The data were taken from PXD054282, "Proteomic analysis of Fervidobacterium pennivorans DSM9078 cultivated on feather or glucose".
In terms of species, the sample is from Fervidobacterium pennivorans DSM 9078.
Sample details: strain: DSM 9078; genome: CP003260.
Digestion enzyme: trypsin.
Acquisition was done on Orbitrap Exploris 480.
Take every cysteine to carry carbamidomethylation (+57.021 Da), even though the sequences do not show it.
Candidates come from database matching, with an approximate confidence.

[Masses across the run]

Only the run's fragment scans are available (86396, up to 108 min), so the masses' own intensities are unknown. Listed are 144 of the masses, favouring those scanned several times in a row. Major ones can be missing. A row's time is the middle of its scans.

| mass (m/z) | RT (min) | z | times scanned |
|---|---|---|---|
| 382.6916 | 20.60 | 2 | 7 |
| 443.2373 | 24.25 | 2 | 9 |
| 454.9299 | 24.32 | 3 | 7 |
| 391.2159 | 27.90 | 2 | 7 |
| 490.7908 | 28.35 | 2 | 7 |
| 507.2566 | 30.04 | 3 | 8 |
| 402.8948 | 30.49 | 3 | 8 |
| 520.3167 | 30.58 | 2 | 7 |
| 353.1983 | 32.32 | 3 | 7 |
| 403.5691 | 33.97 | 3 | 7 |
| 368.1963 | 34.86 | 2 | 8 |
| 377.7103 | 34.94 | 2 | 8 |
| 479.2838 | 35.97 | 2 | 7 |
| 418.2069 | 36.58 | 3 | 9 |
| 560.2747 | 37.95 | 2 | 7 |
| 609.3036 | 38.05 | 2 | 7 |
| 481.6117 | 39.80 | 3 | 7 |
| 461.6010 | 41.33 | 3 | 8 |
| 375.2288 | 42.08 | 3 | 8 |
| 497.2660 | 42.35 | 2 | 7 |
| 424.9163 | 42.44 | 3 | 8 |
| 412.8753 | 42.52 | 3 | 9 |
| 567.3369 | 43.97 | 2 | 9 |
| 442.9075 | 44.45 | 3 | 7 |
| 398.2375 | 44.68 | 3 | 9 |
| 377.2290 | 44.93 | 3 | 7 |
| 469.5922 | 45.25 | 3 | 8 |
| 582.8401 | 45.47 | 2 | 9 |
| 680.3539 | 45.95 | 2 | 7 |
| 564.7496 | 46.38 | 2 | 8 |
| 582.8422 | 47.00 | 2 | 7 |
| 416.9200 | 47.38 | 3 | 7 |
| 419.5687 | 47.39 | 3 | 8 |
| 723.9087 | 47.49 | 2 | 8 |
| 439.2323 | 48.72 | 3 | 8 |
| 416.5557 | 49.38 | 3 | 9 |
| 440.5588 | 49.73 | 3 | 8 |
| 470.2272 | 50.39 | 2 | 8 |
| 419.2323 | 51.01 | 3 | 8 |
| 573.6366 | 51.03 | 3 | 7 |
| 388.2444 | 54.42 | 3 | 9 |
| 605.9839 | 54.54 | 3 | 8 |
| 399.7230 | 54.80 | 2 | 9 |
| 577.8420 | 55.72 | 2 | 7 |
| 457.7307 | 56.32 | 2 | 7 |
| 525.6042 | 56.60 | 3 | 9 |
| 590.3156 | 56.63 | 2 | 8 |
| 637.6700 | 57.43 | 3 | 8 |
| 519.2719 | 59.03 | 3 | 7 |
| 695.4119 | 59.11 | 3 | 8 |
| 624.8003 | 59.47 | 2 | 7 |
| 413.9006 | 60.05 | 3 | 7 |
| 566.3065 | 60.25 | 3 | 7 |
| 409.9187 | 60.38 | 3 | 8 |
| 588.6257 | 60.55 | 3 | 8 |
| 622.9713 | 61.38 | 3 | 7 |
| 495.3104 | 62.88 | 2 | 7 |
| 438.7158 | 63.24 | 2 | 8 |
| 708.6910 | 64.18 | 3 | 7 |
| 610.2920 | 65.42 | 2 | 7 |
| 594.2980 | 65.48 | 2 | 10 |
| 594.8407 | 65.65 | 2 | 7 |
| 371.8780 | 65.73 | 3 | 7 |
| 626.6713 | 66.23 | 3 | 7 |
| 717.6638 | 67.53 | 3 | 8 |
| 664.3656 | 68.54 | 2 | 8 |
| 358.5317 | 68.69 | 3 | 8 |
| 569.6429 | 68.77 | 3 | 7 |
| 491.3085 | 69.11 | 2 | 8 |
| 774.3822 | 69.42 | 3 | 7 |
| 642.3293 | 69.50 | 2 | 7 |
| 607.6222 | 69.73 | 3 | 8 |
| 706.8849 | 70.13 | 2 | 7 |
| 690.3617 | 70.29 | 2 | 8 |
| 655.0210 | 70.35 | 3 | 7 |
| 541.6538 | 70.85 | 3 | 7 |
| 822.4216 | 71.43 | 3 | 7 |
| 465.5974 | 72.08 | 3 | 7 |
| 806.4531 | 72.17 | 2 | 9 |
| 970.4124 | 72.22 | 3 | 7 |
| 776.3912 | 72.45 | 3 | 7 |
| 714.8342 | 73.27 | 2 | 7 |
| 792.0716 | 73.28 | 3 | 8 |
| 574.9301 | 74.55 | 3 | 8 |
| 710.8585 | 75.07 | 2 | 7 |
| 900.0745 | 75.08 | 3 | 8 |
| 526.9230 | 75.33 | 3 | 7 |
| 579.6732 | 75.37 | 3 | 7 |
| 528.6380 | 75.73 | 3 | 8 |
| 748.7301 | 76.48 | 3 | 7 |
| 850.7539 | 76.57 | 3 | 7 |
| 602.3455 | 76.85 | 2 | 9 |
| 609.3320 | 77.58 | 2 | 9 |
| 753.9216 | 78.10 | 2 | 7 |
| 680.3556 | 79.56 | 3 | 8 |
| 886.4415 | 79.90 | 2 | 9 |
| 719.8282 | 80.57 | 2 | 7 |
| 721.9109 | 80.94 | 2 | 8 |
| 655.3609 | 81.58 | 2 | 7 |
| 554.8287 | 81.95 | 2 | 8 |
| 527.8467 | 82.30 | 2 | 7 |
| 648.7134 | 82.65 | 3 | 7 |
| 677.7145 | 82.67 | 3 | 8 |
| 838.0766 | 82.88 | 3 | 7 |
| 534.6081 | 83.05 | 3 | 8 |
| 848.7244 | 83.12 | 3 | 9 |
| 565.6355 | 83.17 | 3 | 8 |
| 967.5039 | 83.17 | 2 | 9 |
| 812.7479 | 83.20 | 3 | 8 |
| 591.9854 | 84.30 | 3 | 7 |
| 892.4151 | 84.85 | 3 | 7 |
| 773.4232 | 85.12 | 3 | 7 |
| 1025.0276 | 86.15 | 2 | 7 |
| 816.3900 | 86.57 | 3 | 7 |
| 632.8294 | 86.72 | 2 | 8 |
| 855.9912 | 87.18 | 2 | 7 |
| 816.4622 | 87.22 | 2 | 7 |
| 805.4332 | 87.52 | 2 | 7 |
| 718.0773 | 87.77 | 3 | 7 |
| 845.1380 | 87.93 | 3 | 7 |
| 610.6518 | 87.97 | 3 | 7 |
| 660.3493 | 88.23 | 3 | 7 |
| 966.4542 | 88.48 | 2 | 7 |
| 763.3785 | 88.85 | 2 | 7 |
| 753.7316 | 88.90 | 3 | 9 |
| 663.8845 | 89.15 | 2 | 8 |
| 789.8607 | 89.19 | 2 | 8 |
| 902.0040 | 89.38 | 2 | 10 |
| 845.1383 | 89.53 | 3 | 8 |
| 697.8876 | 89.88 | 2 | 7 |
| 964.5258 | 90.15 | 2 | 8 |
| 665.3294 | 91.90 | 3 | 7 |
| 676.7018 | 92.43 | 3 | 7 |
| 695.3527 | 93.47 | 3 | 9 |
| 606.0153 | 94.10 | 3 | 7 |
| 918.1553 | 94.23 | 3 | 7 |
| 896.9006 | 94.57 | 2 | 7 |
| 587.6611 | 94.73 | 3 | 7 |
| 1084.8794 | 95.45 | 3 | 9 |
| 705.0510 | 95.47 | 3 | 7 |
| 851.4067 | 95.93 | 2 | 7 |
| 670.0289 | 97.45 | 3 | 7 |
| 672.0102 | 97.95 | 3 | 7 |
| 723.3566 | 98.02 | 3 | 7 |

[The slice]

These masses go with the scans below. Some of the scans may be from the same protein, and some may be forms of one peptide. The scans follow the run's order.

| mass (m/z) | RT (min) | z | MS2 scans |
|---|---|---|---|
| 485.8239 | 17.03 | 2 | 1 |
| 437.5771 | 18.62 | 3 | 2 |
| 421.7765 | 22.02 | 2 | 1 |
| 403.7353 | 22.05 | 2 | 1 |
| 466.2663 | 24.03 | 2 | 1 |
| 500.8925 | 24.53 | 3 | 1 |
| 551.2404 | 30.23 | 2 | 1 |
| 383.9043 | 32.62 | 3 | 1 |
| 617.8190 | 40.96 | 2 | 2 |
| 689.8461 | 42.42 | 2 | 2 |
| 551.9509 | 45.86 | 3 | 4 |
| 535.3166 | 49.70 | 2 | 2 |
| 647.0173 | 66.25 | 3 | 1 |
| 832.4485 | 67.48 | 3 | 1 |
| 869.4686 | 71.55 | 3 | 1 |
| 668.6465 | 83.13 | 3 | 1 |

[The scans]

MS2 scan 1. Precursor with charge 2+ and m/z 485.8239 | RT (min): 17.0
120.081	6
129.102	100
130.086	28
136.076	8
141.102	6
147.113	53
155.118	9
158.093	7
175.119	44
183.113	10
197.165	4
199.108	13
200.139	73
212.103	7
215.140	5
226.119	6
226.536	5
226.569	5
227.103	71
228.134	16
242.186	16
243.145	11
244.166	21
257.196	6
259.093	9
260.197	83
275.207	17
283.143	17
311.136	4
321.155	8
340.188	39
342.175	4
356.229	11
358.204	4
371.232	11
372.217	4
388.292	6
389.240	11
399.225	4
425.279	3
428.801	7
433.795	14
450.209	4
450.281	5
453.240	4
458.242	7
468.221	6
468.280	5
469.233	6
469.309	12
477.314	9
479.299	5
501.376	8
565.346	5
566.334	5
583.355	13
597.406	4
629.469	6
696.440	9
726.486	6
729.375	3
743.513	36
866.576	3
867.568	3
Peak assignments:
mz,ion
147.113,y1 +K
275.207,y2 +K
388.292,y3 +I
501.376,y4 +L
629.469,y5 +K
743.513,y6 +N
428.801,y7++ +I
228.134,b2 +NI
342.175,b3 +N
583.355,b5 +KL
696.440,b6 +I
129.102,y1-H2O
130.086,y1-NH3
257.196,y2-H2O
726.486,y6-NH3
453.240,b4-NH3
565.346,b5-H2O
566.334,b5-NH3
200.139,a2
477.314,p-NH3++
356.229,int(INK)
Interpretation: NINKLIKK
Est. probability: 0.99
Protein: Cysteine synthase (Ferpe_1992, H9UEU7)

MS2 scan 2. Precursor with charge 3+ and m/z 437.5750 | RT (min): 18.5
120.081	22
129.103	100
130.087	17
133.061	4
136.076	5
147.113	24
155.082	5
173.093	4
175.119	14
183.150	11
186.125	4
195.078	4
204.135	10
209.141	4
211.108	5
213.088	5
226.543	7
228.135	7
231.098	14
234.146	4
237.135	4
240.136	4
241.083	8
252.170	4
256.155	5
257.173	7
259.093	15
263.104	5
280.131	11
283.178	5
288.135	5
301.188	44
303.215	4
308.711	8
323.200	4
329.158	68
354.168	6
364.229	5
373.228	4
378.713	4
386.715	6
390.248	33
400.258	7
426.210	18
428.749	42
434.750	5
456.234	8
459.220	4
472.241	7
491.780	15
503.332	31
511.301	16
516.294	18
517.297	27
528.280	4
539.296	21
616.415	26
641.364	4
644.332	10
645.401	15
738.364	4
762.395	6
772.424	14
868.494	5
Peak assignments:
mz,ion
147.113,y1 +K
204.135,y2 +G
301.188,y3 +P
400.258,y4 +V
644.332,y6 +ED
772.424,y7 +K
386.715,y7++
491.780,y9++ +PI
329.158,b3 +RGD
426.210,b4 +P
539.296,b5 +I
456.234,b8++ +KED
129.103,y1-H2O
130.087,y1-NH3
186.125,y2-H2O
283.178,y3-H2O
511.301,a5
472.241,int(KEDV)
Interpretation: RGDPIKEDVPGK
Est. probability: 0.99
Protein: Cysteine synthase (Ferpe_1992, H9UEU7)

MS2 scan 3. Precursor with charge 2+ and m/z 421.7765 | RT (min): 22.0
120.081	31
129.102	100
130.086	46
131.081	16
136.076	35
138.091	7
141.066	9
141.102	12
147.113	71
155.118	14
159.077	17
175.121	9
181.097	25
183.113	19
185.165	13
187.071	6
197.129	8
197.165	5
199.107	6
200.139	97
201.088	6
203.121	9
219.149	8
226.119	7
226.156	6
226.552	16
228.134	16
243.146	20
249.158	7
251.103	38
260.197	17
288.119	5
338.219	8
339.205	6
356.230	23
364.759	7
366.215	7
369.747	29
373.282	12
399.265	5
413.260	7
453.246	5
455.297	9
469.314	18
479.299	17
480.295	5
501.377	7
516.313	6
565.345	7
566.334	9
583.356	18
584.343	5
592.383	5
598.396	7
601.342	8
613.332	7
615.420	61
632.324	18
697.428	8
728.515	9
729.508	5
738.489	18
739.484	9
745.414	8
Against scan 1, the neutral mass is about 128.09 Da lighter. The peaks in common include that scan's b2, b5 and y1. Moved by the same mass, divided by the ion's charge: that scan's y3 to 260.197 (y2 here), y4 to 373.282 (y3 here), y5 to 501.377 (y4 here), y6 to 615.420 (y5 here), y7++ to 364.759 (y6++ here).
Peak assignments:
mz,ion
147.113,y1 +K
260.197,y2 +I
373.282,y3 +L
501.377,y4 +K
615.420,y5 +N
364.759,y6++ +I
228.134,b2 +NI
583.356,b5 +NKL
129.102,y1-H2O
130.086,y1-NH3
598.396,y5-NH3
453.246,b4-NH3
565.345,b5-H2O
566.334,b5-NH3
200.139,a2
413.260,p-NH3++
356.230,int(INK)
469.314,int(INKL)
Interpretation: NINKLIK
Est. probability: 0.99
Protein: Cysteine synthase (Ferpe_1992, H9UEU7)

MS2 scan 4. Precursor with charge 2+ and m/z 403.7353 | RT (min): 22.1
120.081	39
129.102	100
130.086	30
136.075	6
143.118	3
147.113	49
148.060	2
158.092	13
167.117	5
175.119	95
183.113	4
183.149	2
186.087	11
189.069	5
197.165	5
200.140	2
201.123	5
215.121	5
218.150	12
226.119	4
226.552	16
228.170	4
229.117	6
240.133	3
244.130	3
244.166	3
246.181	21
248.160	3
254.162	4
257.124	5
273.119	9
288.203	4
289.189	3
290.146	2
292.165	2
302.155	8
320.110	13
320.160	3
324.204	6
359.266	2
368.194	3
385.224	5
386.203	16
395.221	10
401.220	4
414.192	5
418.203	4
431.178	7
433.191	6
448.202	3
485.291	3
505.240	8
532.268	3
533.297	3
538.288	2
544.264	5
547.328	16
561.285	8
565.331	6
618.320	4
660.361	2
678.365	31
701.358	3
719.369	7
Peak assignments:
mz,ion
147.113,y1 +K
246.181,y2 +V
359.266,y3 +I
547.328,y5 +GM
678.365,y6 +M
448.202,b4
561.285,b5 +I
660.361,b6 +V
129.102,y1-H2O
130.086,y1-NH3
228.170,y2-H2O
431.178,b4-NH3
544.264,b5-NH3
533.297,a5
395.221,p-NH3++
302.155,int(GMI)
320.110,int(MGM)
401.220,int(GMIV)
433.191,int(MGMI)
Interpretation: KMGMIVK
Est. probability: 0.99
Protein: Cysteine synthase (Ferpe_1992, H9UEU7)

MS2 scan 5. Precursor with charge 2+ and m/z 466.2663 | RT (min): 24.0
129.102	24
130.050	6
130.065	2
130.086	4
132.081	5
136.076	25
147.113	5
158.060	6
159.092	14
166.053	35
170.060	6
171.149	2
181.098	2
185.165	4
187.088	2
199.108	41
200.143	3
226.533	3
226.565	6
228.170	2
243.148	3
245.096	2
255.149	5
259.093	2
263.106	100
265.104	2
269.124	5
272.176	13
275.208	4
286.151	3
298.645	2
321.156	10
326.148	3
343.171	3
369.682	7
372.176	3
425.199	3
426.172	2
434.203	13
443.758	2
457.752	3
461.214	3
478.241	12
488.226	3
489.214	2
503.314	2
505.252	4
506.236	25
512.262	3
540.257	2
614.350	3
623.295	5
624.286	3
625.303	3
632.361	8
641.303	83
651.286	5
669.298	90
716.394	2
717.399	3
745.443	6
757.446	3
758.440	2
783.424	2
Peak assignments:
mz,ion
147.113,y1 +K
275.208,y2 +K
503.314,y4 +EV
632.361,y5 +E
745.443,y6 +I
129.102,y1-H2O
130.086,y1-NH3
614.350,y5-H2O
272.176,a2
457.752,p-NH3++
159.092,Imm-W
Interpretation: WIEEVKK
Est. probability: 0.90
Protein: Cysteine synthase (Ferpe_1992, H9UEU7)
Probable second peptide in the scan: ERGYYPM[Oxidation] (2+, m/z 466.20): y1 166.053, y2 263.106, b2 286.151, b3 343.171, y3 426.172, b4 506.236, b5 669.298

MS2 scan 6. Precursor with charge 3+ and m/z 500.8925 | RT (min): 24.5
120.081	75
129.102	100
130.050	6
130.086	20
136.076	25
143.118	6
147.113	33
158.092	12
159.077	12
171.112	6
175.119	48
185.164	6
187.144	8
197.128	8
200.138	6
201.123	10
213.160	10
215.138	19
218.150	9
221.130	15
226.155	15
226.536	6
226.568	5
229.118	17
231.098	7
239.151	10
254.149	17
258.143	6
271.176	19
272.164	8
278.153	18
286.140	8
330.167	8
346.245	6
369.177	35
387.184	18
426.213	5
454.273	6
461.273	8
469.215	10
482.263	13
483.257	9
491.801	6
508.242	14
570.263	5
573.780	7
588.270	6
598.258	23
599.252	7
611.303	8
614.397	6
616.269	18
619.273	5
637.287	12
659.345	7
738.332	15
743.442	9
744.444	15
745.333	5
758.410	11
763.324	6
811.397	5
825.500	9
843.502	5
Peak assignments:
mz,ion
147.113,y1 +K
278.153,y2 +M
508.242,y4 +TE
637.287,y5 +E
738.332,y6 +T
616.269,b5
129.102,y1-H2O
130.086,y1-NH3
619.273,y5-H2O
469.215,b4-H2O
598.258,b5-H2O
745.333,b6-H2O
588.270,a5
120.081,Imm-F
Interpretation: ENRSEFTETEMK
Est. probability: 0.99
Protein: Cysteine synthase (Ferpe_1992, H9UEU7)

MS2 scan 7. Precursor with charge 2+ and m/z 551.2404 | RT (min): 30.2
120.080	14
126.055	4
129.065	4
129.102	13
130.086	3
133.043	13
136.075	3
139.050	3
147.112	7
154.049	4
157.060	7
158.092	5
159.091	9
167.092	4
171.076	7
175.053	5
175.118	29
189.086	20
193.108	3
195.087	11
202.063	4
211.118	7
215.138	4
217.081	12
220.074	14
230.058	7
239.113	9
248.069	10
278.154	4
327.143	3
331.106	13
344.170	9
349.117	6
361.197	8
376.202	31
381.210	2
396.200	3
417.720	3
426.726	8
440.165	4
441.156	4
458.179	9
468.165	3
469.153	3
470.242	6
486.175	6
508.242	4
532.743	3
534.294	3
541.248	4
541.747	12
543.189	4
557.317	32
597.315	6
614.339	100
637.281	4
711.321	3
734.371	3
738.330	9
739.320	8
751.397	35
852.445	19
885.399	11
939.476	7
Relative to scan 6, this peptide measures about 399.19 Da lighter. The peaks in common include that scan's y1, y2, y4, y5 and y6. Moved by the same mass: that scan's b5 to 217.081 (b2 here).
Peak assignments:
mz,ion
147.112,y1 +K
278.154,y2 +M
508.242,y4 +TE
637.281,y5 +E
738.330,y6 +T
885.399,y7 +F
217.081,b2 +SE
129.102,y1-H2O
130.086,y1-NH3
189.086,a2
120.080,Imm-F
Interpretation: SEFTETEMK
Est. probability: 0.90
Protein: Cysteine synthase (Ferpe_1992, H9UEU7)

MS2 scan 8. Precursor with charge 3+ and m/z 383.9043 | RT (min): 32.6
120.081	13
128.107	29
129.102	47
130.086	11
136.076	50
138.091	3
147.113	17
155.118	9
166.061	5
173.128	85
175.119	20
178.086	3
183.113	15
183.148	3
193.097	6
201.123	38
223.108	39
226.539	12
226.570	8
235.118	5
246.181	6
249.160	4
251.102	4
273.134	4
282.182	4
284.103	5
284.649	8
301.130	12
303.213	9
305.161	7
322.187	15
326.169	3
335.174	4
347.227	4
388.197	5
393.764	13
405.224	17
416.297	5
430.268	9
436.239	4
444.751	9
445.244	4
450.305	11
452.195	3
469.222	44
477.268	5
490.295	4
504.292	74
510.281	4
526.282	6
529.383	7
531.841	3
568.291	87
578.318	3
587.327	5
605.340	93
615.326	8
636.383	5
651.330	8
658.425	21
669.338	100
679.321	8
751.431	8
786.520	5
Peak assignments:
mz,ion
175.119,y1 +R
303.213,y2 +K
416.297,y3 +I
529.383,y4 +L
658.425,y5 +E
786.520,y6 +K
393.764,y6++
450.305,y7++ +L
531.841,y8++ +Y
251.102,b2 +SY
223.108,a2
136.076,Imm-Y
Interpretation: SYLKELIKR
Est. probability: 0.99
Protein: Cysteine synthase (Ferpe_1992, H9UEU7)

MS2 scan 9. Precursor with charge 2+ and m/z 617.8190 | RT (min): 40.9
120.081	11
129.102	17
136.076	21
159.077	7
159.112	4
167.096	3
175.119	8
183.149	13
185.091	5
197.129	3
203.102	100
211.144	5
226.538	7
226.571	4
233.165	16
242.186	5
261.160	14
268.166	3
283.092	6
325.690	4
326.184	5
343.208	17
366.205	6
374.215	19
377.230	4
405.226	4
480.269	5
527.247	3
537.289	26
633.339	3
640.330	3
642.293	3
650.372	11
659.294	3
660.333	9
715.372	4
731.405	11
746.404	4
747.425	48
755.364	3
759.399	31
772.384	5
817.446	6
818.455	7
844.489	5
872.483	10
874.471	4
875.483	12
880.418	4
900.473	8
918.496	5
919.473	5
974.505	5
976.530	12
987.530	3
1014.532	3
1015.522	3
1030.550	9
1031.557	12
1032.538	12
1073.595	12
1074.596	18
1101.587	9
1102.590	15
Peak assignments:
mz,ion
203.102,y2 +PS
261.160,b2 +IF
746.404,b6
817.446,b7 +A
918.496,b8 +T
1032.538,b9 +N
185.091,y2-H2O
1014.532,b9-H2O
233.165,a2
120.081,Imm-F
Interpretation: IFLKDEATNPS
Est. probability: 0.99
Protein: Cysteine synthase (Ferpe_1992, H9UEU7)

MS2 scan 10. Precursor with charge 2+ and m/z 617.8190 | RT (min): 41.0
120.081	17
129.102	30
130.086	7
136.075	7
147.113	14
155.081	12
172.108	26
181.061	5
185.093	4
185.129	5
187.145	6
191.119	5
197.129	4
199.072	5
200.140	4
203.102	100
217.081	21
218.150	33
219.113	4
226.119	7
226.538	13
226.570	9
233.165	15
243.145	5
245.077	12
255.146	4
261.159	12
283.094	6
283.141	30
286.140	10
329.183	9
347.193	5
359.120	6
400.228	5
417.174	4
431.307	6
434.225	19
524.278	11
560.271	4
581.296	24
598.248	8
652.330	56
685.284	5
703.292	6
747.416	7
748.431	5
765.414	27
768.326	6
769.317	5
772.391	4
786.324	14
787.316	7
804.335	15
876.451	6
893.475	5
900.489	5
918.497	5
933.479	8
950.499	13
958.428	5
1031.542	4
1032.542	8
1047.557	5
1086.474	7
Same precursor as scan 9 and at about the same time. Recurring here: that scan's b2, b8, b9 and y2.
Peak assignments:
mz,ion
203.102,y2 +PS
261.159,b2 +IF
918.497,b8
1032.542,b9 +N
185.093,y2-H2O
243.145,b2-H2O
400.228,b7-H2O++
900.489,b8-H2O
233.165,a2
120.081,Imm-F
Interpretation: IFLKDEATNPS
Est. probability: 0.50
Protein: Cysteine synthase (Ferpe_1992, H9UEU7), if the peptide is right

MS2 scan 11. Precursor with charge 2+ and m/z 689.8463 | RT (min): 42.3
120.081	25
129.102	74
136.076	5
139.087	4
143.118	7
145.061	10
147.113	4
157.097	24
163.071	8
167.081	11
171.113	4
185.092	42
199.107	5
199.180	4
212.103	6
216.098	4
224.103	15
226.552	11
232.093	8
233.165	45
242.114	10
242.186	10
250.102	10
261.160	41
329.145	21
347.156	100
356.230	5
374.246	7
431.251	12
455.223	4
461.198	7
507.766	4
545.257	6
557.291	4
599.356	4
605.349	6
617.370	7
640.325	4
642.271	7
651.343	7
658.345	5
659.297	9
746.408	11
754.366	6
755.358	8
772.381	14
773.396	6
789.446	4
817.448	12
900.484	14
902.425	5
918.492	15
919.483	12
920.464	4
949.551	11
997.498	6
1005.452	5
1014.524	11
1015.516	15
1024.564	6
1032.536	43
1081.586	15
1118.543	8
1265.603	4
Compared with scan 9, the neutral mass is about 144.05 Da heavier. Recurring here: that scan's b2, b6, b7, b8 and b9. Moved by the same mass: that scan's y2 to 347.156 (y4 here).
Peak assignments:
mz,ion
163.071,y2 +GS
250.102,y3 +S
347.156,y4 +P
461.198,y5 +N
1005.452,y10
1118.543,y11 +L
1265.603,y12 +F
261.160,b2 +IF
374.246,b3 +L
617.370,b5 +KD
746.408,b6 +E
817.448,b7 +A
918.492,b8 +T
1032.536,b9 +N
145.061,y2-H2O
232.093,y3-H2O
329.145,y4-H2O
356.230,b3-H2O
599.356,b5-H2O
900.484,b8-H2O
1014.524,b9-H2O
1015.516,b9-NH3
507.766,b9-H2O++
233.165,a2
789.446,a7
157.097,int(PS-CO)
167.081,int(PS-H2O)
185.092,int(PS)
212.103,int(NP)
216.098,int(TN)
224.103,int(PSG-H2O)
242.114,int(PSG)
242.186,int(LK)
120.081,Imm-F
Interpretation: IFLKDEATNPSGS
Est. probability: 0.99
Protein: Cysteine synthase (Ferpe_1992, H9UEU7)

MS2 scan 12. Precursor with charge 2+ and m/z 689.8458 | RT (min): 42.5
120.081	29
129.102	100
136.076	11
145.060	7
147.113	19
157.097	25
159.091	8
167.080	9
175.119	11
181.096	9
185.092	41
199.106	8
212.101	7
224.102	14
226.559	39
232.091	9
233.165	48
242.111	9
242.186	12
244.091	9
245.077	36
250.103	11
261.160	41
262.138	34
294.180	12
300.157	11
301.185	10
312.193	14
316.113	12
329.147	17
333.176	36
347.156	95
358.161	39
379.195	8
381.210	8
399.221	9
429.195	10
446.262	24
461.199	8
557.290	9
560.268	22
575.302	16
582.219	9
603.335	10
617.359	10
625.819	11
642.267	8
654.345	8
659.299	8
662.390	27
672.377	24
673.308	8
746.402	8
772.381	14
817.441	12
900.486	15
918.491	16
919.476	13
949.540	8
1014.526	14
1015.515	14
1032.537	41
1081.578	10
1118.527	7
Same precursor as scan 11 and at about the same time. Recurring here: that scan's b6, b7, b8, b9, y3, y4, y5 and y11.
Peak assignments:
mz,ion
250.103,y3 +SGS
347.156,y4 +P
461.199,y5 +N
1118.527,y11
261.160,b2 +IF
617.359,b5 +LKD
746.402,b6 +E
817.441,b7 +A
918.491,b8 +T
1032.537,b9 +N
145.060,y2-H2O
232.091,y3-H2O
329.147,y4-H2O
900.486,b8-H2O
1014.526,b9-H2O
1015.515,b9-NH3
233.165,a2
224.102,int(PSG-H2O)
242.111,int(PSG)
316.113,int(DEA)
120.081,Imm-F
Interpretation: IFLKDEATNPSGS
Est. probability: 0.99
Protein: Cysteine synthase (Ferpe_1992, H9UEU7)

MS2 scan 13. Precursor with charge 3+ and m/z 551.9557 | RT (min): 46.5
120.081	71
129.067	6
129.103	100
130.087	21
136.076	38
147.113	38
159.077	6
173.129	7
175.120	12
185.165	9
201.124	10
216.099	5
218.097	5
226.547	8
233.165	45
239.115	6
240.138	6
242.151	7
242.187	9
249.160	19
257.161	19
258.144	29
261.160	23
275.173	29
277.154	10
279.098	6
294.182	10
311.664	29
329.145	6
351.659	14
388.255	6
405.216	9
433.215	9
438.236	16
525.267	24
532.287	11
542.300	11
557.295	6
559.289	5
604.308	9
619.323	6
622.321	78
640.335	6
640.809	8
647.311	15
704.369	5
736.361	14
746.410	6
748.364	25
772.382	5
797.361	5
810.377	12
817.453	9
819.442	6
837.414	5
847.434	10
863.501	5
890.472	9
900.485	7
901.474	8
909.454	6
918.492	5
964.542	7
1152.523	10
Compared with scan 11, this peptide measures about 275.17 Da heavier. Recurring here: that scan's b2, b6, b7 and b8. Shifted by that mass: scan 11's y2 to 438.236 (y4 here), y3 to 525.267 (y5 here), y4 to 622.321 (y6 here), y5 to 736.361 (y7 here).
Peak assignments:
mz,ion
147.113,y1 +K
294.182,y2 +F
438.236,y4 +GS
525.267,y5 +S
622.321,y6 +P
311.664,y6++
736.361,y7 +N
837.414,y8 +T
1152.523,y11 +DEA
640.809,y12++ +K
261.160,b2 +IF
746.410,b6
817.453,b7 +A
918.492,b8 +T
129.103,y1-H2O
130.087,y1-NH3
277.154,y2-NH3
604.308,y6-H2O
900.485,b8-H2O
901.474,b8-NH3
233.165,a2
216.099,int(TN)
242.187,int(LK)
329.145,int(PSGS)
120.081,Imm-F
Interpretation: IFLKDEATNPSGSFK
Est. probability: 0.99
Protein: Cysteine synthase (Ferpe_1992, H9UEU7)

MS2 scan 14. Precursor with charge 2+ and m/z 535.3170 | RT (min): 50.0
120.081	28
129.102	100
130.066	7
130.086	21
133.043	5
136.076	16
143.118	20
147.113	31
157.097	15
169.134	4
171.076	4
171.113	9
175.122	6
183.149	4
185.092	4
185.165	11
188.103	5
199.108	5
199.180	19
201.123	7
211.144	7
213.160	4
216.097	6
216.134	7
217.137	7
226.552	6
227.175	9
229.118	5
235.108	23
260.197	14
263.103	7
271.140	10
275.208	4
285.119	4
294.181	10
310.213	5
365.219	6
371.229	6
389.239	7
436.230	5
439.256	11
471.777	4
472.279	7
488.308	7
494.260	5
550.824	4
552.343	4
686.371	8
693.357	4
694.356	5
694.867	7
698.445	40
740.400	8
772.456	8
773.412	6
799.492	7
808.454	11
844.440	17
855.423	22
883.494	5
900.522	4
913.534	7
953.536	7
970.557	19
Peak assignments:
mz,ion
147.113,y1 +K
260.197,y2 +L
389.239,y3 +E
488.308,y4 +V
698.445,y6 +PL
799.492,y7 +T
913.534,y8 +N
970.557,y9 +G
157.097,b2 +VG
271.140,b3 +N
130.086,y1-NH3
371.229,y3-H2O
953.536,y9-NH3
129.102,a2
171.113,int(TP-CO)
183.149,int(PL-CO)
185.165,int(LV-CO)
188.103,int(NT-CO)
199.108,int(TP)
201.123,int(VE-CO)
211.144,int(PL)
213.160,int(LV)
216.097,int(NT)
229.118,int(VE)
310.213,int(PLV)
439.256,int(PLVE)
552.343,int(PLVEL)
Interpretation: VGNTPLVELK
Est. probability: 0.99
Protein: Cysteine synthase (Ferpe_1992, H9UEU7)

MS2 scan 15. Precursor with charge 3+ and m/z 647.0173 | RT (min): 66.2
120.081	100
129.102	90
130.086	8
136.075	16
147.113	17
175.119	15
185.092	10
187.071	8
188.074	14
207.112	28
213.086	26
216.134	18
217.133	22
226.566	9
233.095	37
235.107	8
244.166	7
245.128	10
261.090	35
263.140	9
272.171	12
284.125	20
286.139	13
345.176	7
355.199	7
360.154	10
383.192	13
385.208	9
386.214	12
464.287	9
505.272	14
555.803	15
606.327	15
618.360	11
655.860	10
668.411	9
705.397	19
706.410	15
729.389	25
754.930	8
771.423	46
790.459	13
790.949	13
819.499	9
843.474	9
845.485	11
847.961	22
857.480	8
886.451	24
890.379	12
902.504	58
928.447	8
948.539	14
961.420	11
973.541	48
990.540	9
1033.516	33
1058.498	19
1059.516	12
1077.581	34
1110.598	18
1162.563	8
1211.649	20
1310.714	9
Peak assignments:
mz,ion
175.119,y1 +R
505.272,y5
618.360,y6 +I
845.485,y9 +GGL
902.504,y10 +G
973.541,y11 +A
1110.598,y12 +H
555.803,y12++
1211.649,y13 +T
606.327,y13++
1310.714,y14 +V
655.860,y14++
705.397,y15++ +V
754.930,y16++ +V
847.961,y18++ +DA
245.128,b2 +FP
360.154,b3 +D
386.214,y4-H2O
217.133,a2
185.092,int(PD-CO)
187.071,int(DA)
213.086,int(PD)
284.125,int(PDA)
286.139,int(DAV)
383.192,int(PDAV)
385.208,int(DAVV)
120.081,Imm-F
Interpretation: FPDAVVVTHAGGGLITGTAR
Est. probability: 0.50
Runners-up: FPDAVVVTHAGGGLLTGTAR (0.50)
The sequence fits with Ile and with Leu.
Protein: Cysteine synthase (Ferpe_1992, H9UEU7)

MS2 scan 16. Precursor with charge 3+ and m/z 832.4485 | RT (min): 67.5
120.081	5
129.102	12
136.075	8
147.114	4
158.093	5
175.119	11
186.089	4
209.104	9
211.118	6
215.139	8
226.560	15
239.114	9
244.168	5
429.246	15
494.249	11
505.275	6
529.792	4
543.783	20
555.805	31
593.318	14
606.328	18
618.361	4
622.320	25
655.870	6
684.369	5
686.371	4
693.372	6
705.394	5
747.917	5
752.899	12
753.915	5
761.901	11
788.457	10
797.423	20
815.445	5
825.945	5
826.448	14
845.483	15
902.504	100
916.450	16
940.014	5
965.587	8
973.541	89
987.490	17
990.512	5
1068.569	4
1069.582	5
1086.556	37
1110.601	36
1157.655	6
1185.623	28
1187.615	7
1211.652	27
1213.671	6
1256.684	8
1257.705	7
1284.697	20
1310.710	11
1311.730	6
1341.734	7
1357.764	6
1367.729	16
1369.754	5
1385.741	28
Peak assignments:
mz,ion
175.119,y1 +R
505.275,y5
618.361,y6 +I
788.457,y8 +GL
845.483,y9 +G
902.504,y10 +G
973.541,y11 +A
1110.601,y12 +H
555.805,y12++
1211.652,y13 +T
606.328,y13++
1310.710,y14 +V
705.394,y15++ +V
916.450,b8
987.490,b9 +A
494.249,b9++
1086.556,b10 +V
543.783,b10++
1185.623,b11 +V
593.318,b11++
1284.697,b12 +V
1385.741,b13 +T
693.372,b13++
761.901,b14++ +H
797.423,b15++ +A
158.093,y1-NH3
1367.729,b13-H2O
684.369,b13-H2O++
752.899,b14-H2O++
215.139,a2
826.448,p-H2O+++
186.089,int(AGG)
209.104,int(HA)
211.118,int(TH-CO)
239.114,int(TH)
120.081,Imm-F
Interpretation: ELTGRFPDAVVVTHAGGGLITGTAR
Est. probability: 0.50
Runners-up: ELTGRFPDAVVVTHAGGGLLTGTAR (0.50)
The sequence fits with Ile and with Leu.
Protein: Cysteine synthase (Ferpe_1992, H9UEU7)

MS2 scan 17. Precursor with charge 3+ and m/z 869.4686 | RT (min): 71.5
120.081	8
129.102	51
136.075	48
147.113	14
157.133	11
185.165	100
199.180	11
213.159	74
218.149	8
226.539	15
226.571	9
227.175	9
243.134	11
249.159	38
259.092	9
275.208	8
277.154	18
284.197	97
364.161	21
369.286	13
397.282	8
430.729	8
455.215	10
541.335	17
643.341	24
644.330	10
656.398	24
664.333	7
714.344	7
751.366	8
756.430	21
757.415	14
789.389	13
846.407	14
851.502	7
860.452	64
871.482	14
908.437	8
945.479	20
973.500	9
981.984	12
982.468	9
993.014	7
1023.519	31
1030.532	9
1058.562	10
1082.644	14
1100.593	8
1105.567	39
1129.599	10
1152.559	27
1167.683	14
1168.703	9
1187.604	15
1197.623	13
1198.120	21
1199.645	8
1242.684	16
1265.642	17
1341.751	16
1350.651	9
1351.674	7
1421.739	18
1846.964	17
Peak assignments:
mz,ion
147.113,y1 +K
275.208,y2 +K
664.333,y5 +EEM
860.452,y7 +PV
430.729,y7++
1023.519,y8 +Y
1152.559,y9 +E
1265.642,y10 +I
1421.739,y12 +GV
1846.964,y16
1105.567,y19++ +PEH
1197.623,y21++ +AI
213.159,b2 +VI
284.197,b3 +A
397.282,b4 +I
1242.684,b12
1341.751,b13 +V
129.102,y1-H2O
185.165,a2
369.286,a4
243.134,int(IE)
259.092,int(EE)
364.161,int(PEH)
455.215,int(PVEE)
714.344,int(PVEEMK)
136.075,Imm-Y
1198.120,y21++ M+1
Interpretation: VIAIPEHPSQIGVIEYPVEEMKK
Est. probability: 0.99
Protein: Cysteine synthase (Ferpe_1992, H9UEU7)

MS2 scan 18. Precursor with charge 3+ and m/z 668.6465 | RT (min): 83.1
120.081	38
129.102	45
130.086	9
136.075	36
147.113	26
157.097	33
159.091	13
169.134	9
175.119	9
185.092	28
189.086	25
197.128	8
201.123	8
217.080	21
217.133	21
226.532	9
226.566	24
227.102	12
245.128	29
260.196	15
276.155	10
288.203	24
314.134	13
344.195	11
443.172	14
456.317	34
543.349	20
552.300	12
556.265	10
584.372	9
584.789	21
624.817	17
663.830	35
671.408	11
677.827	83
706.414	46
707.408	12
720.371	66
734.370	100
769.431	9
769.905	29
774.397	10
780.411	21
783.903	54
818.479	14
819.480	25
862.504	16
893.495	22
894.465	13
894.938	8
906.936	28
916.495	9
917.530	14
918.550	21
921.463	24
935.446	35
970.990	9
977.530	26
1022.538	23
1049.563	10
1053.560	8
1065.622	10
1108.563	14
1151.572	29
Peak assignments:
mz,ion
175.119,y1 +R
288.203,y2 +L
774.397,y6
921.463,y7 +F
1049.563,y8 +K
217.080,b2 +SE
189.086,a2
120.081,Imm-F
Interpretation: SEFTETEMKFLEEDLR
Est. probability: 0.80
Protein: Cysteine synthase (Ferpe_1992, H9UEU7), if the peptide is right

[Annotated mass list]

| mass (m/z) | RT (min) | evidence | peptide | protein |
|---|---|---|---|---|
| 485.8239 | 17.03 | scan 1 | NINKLIKK | Cysteine synthase (H9UEU7) |
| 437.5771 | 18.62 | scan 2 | RGDPIKEDVPGK | Cysteine synthase (H9UEU7) |
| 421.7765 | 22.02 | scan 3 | NINKLIK | Cysteine synthase (H9UEU7) |
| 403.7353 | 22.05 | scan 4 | KMGMIVK | Cysteine synthase (H9UEU7) |
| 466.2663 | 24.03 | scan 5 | WIEEVKK | Cysteine synthase (H9UEU7) |
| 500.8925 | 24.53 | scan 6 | ENRSEFTETEMK | Cysteine synthase (H9UEU7) |
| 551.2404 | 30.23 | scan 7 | SEFTETEMK | Cysteine synthase (H9UEU7) |
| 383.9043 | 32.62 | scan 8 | SYLKELIKR | Cysteine synthase (H9UEU7) |
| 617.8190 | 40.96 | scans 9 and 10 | IFLKDEATNPS | Cysteine synthase (H9UEU7) |
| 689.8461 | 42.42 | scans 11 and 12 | IFLKDEATNPSGS | Cysteine synthase (H9UEU7) |
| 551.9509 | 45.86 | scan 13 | IFLKDEATNPSGSFK | Cysteine synthase (H9UEU7) |
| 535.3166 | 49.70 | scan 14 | VGNTPLVELK | Cysteine synthase (H9UEU7) |
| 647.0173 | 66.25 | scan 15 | FPDAVVVTHAGGGLITGTAR (I or L uncertain) | Cysteine synthase (H9UEU7) |
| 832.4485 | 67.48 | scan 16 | ELTGRFPDAVVVTHAGGGLITGTAR (I or L uncertain) | Cysteine synthase (H9UEU7) |
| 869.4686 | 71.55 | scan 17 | VIAIPEHPSQIGVIEYPVEEMKK | Cysteine synthase (H9UEU7) |
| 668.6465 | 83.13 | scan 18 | SEFTETEMKFLEEDLR (uncertain) | Cysteine synthase (H9UEU7), if the peptide is right |

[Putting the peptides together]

- Scans 1, 2, 3, 4, 5, 6, 7, 8, 9, 11, 12, 13, 14, 15, 16 and 17: 15 peptides of Cysteine synthase (Ferpe_1992, H9UEU7). These scans cover residues 61-78, 88-102, 224-248, 387-449 and 465-471 of its 473 residues. Scans 10 and 18 may belong here too.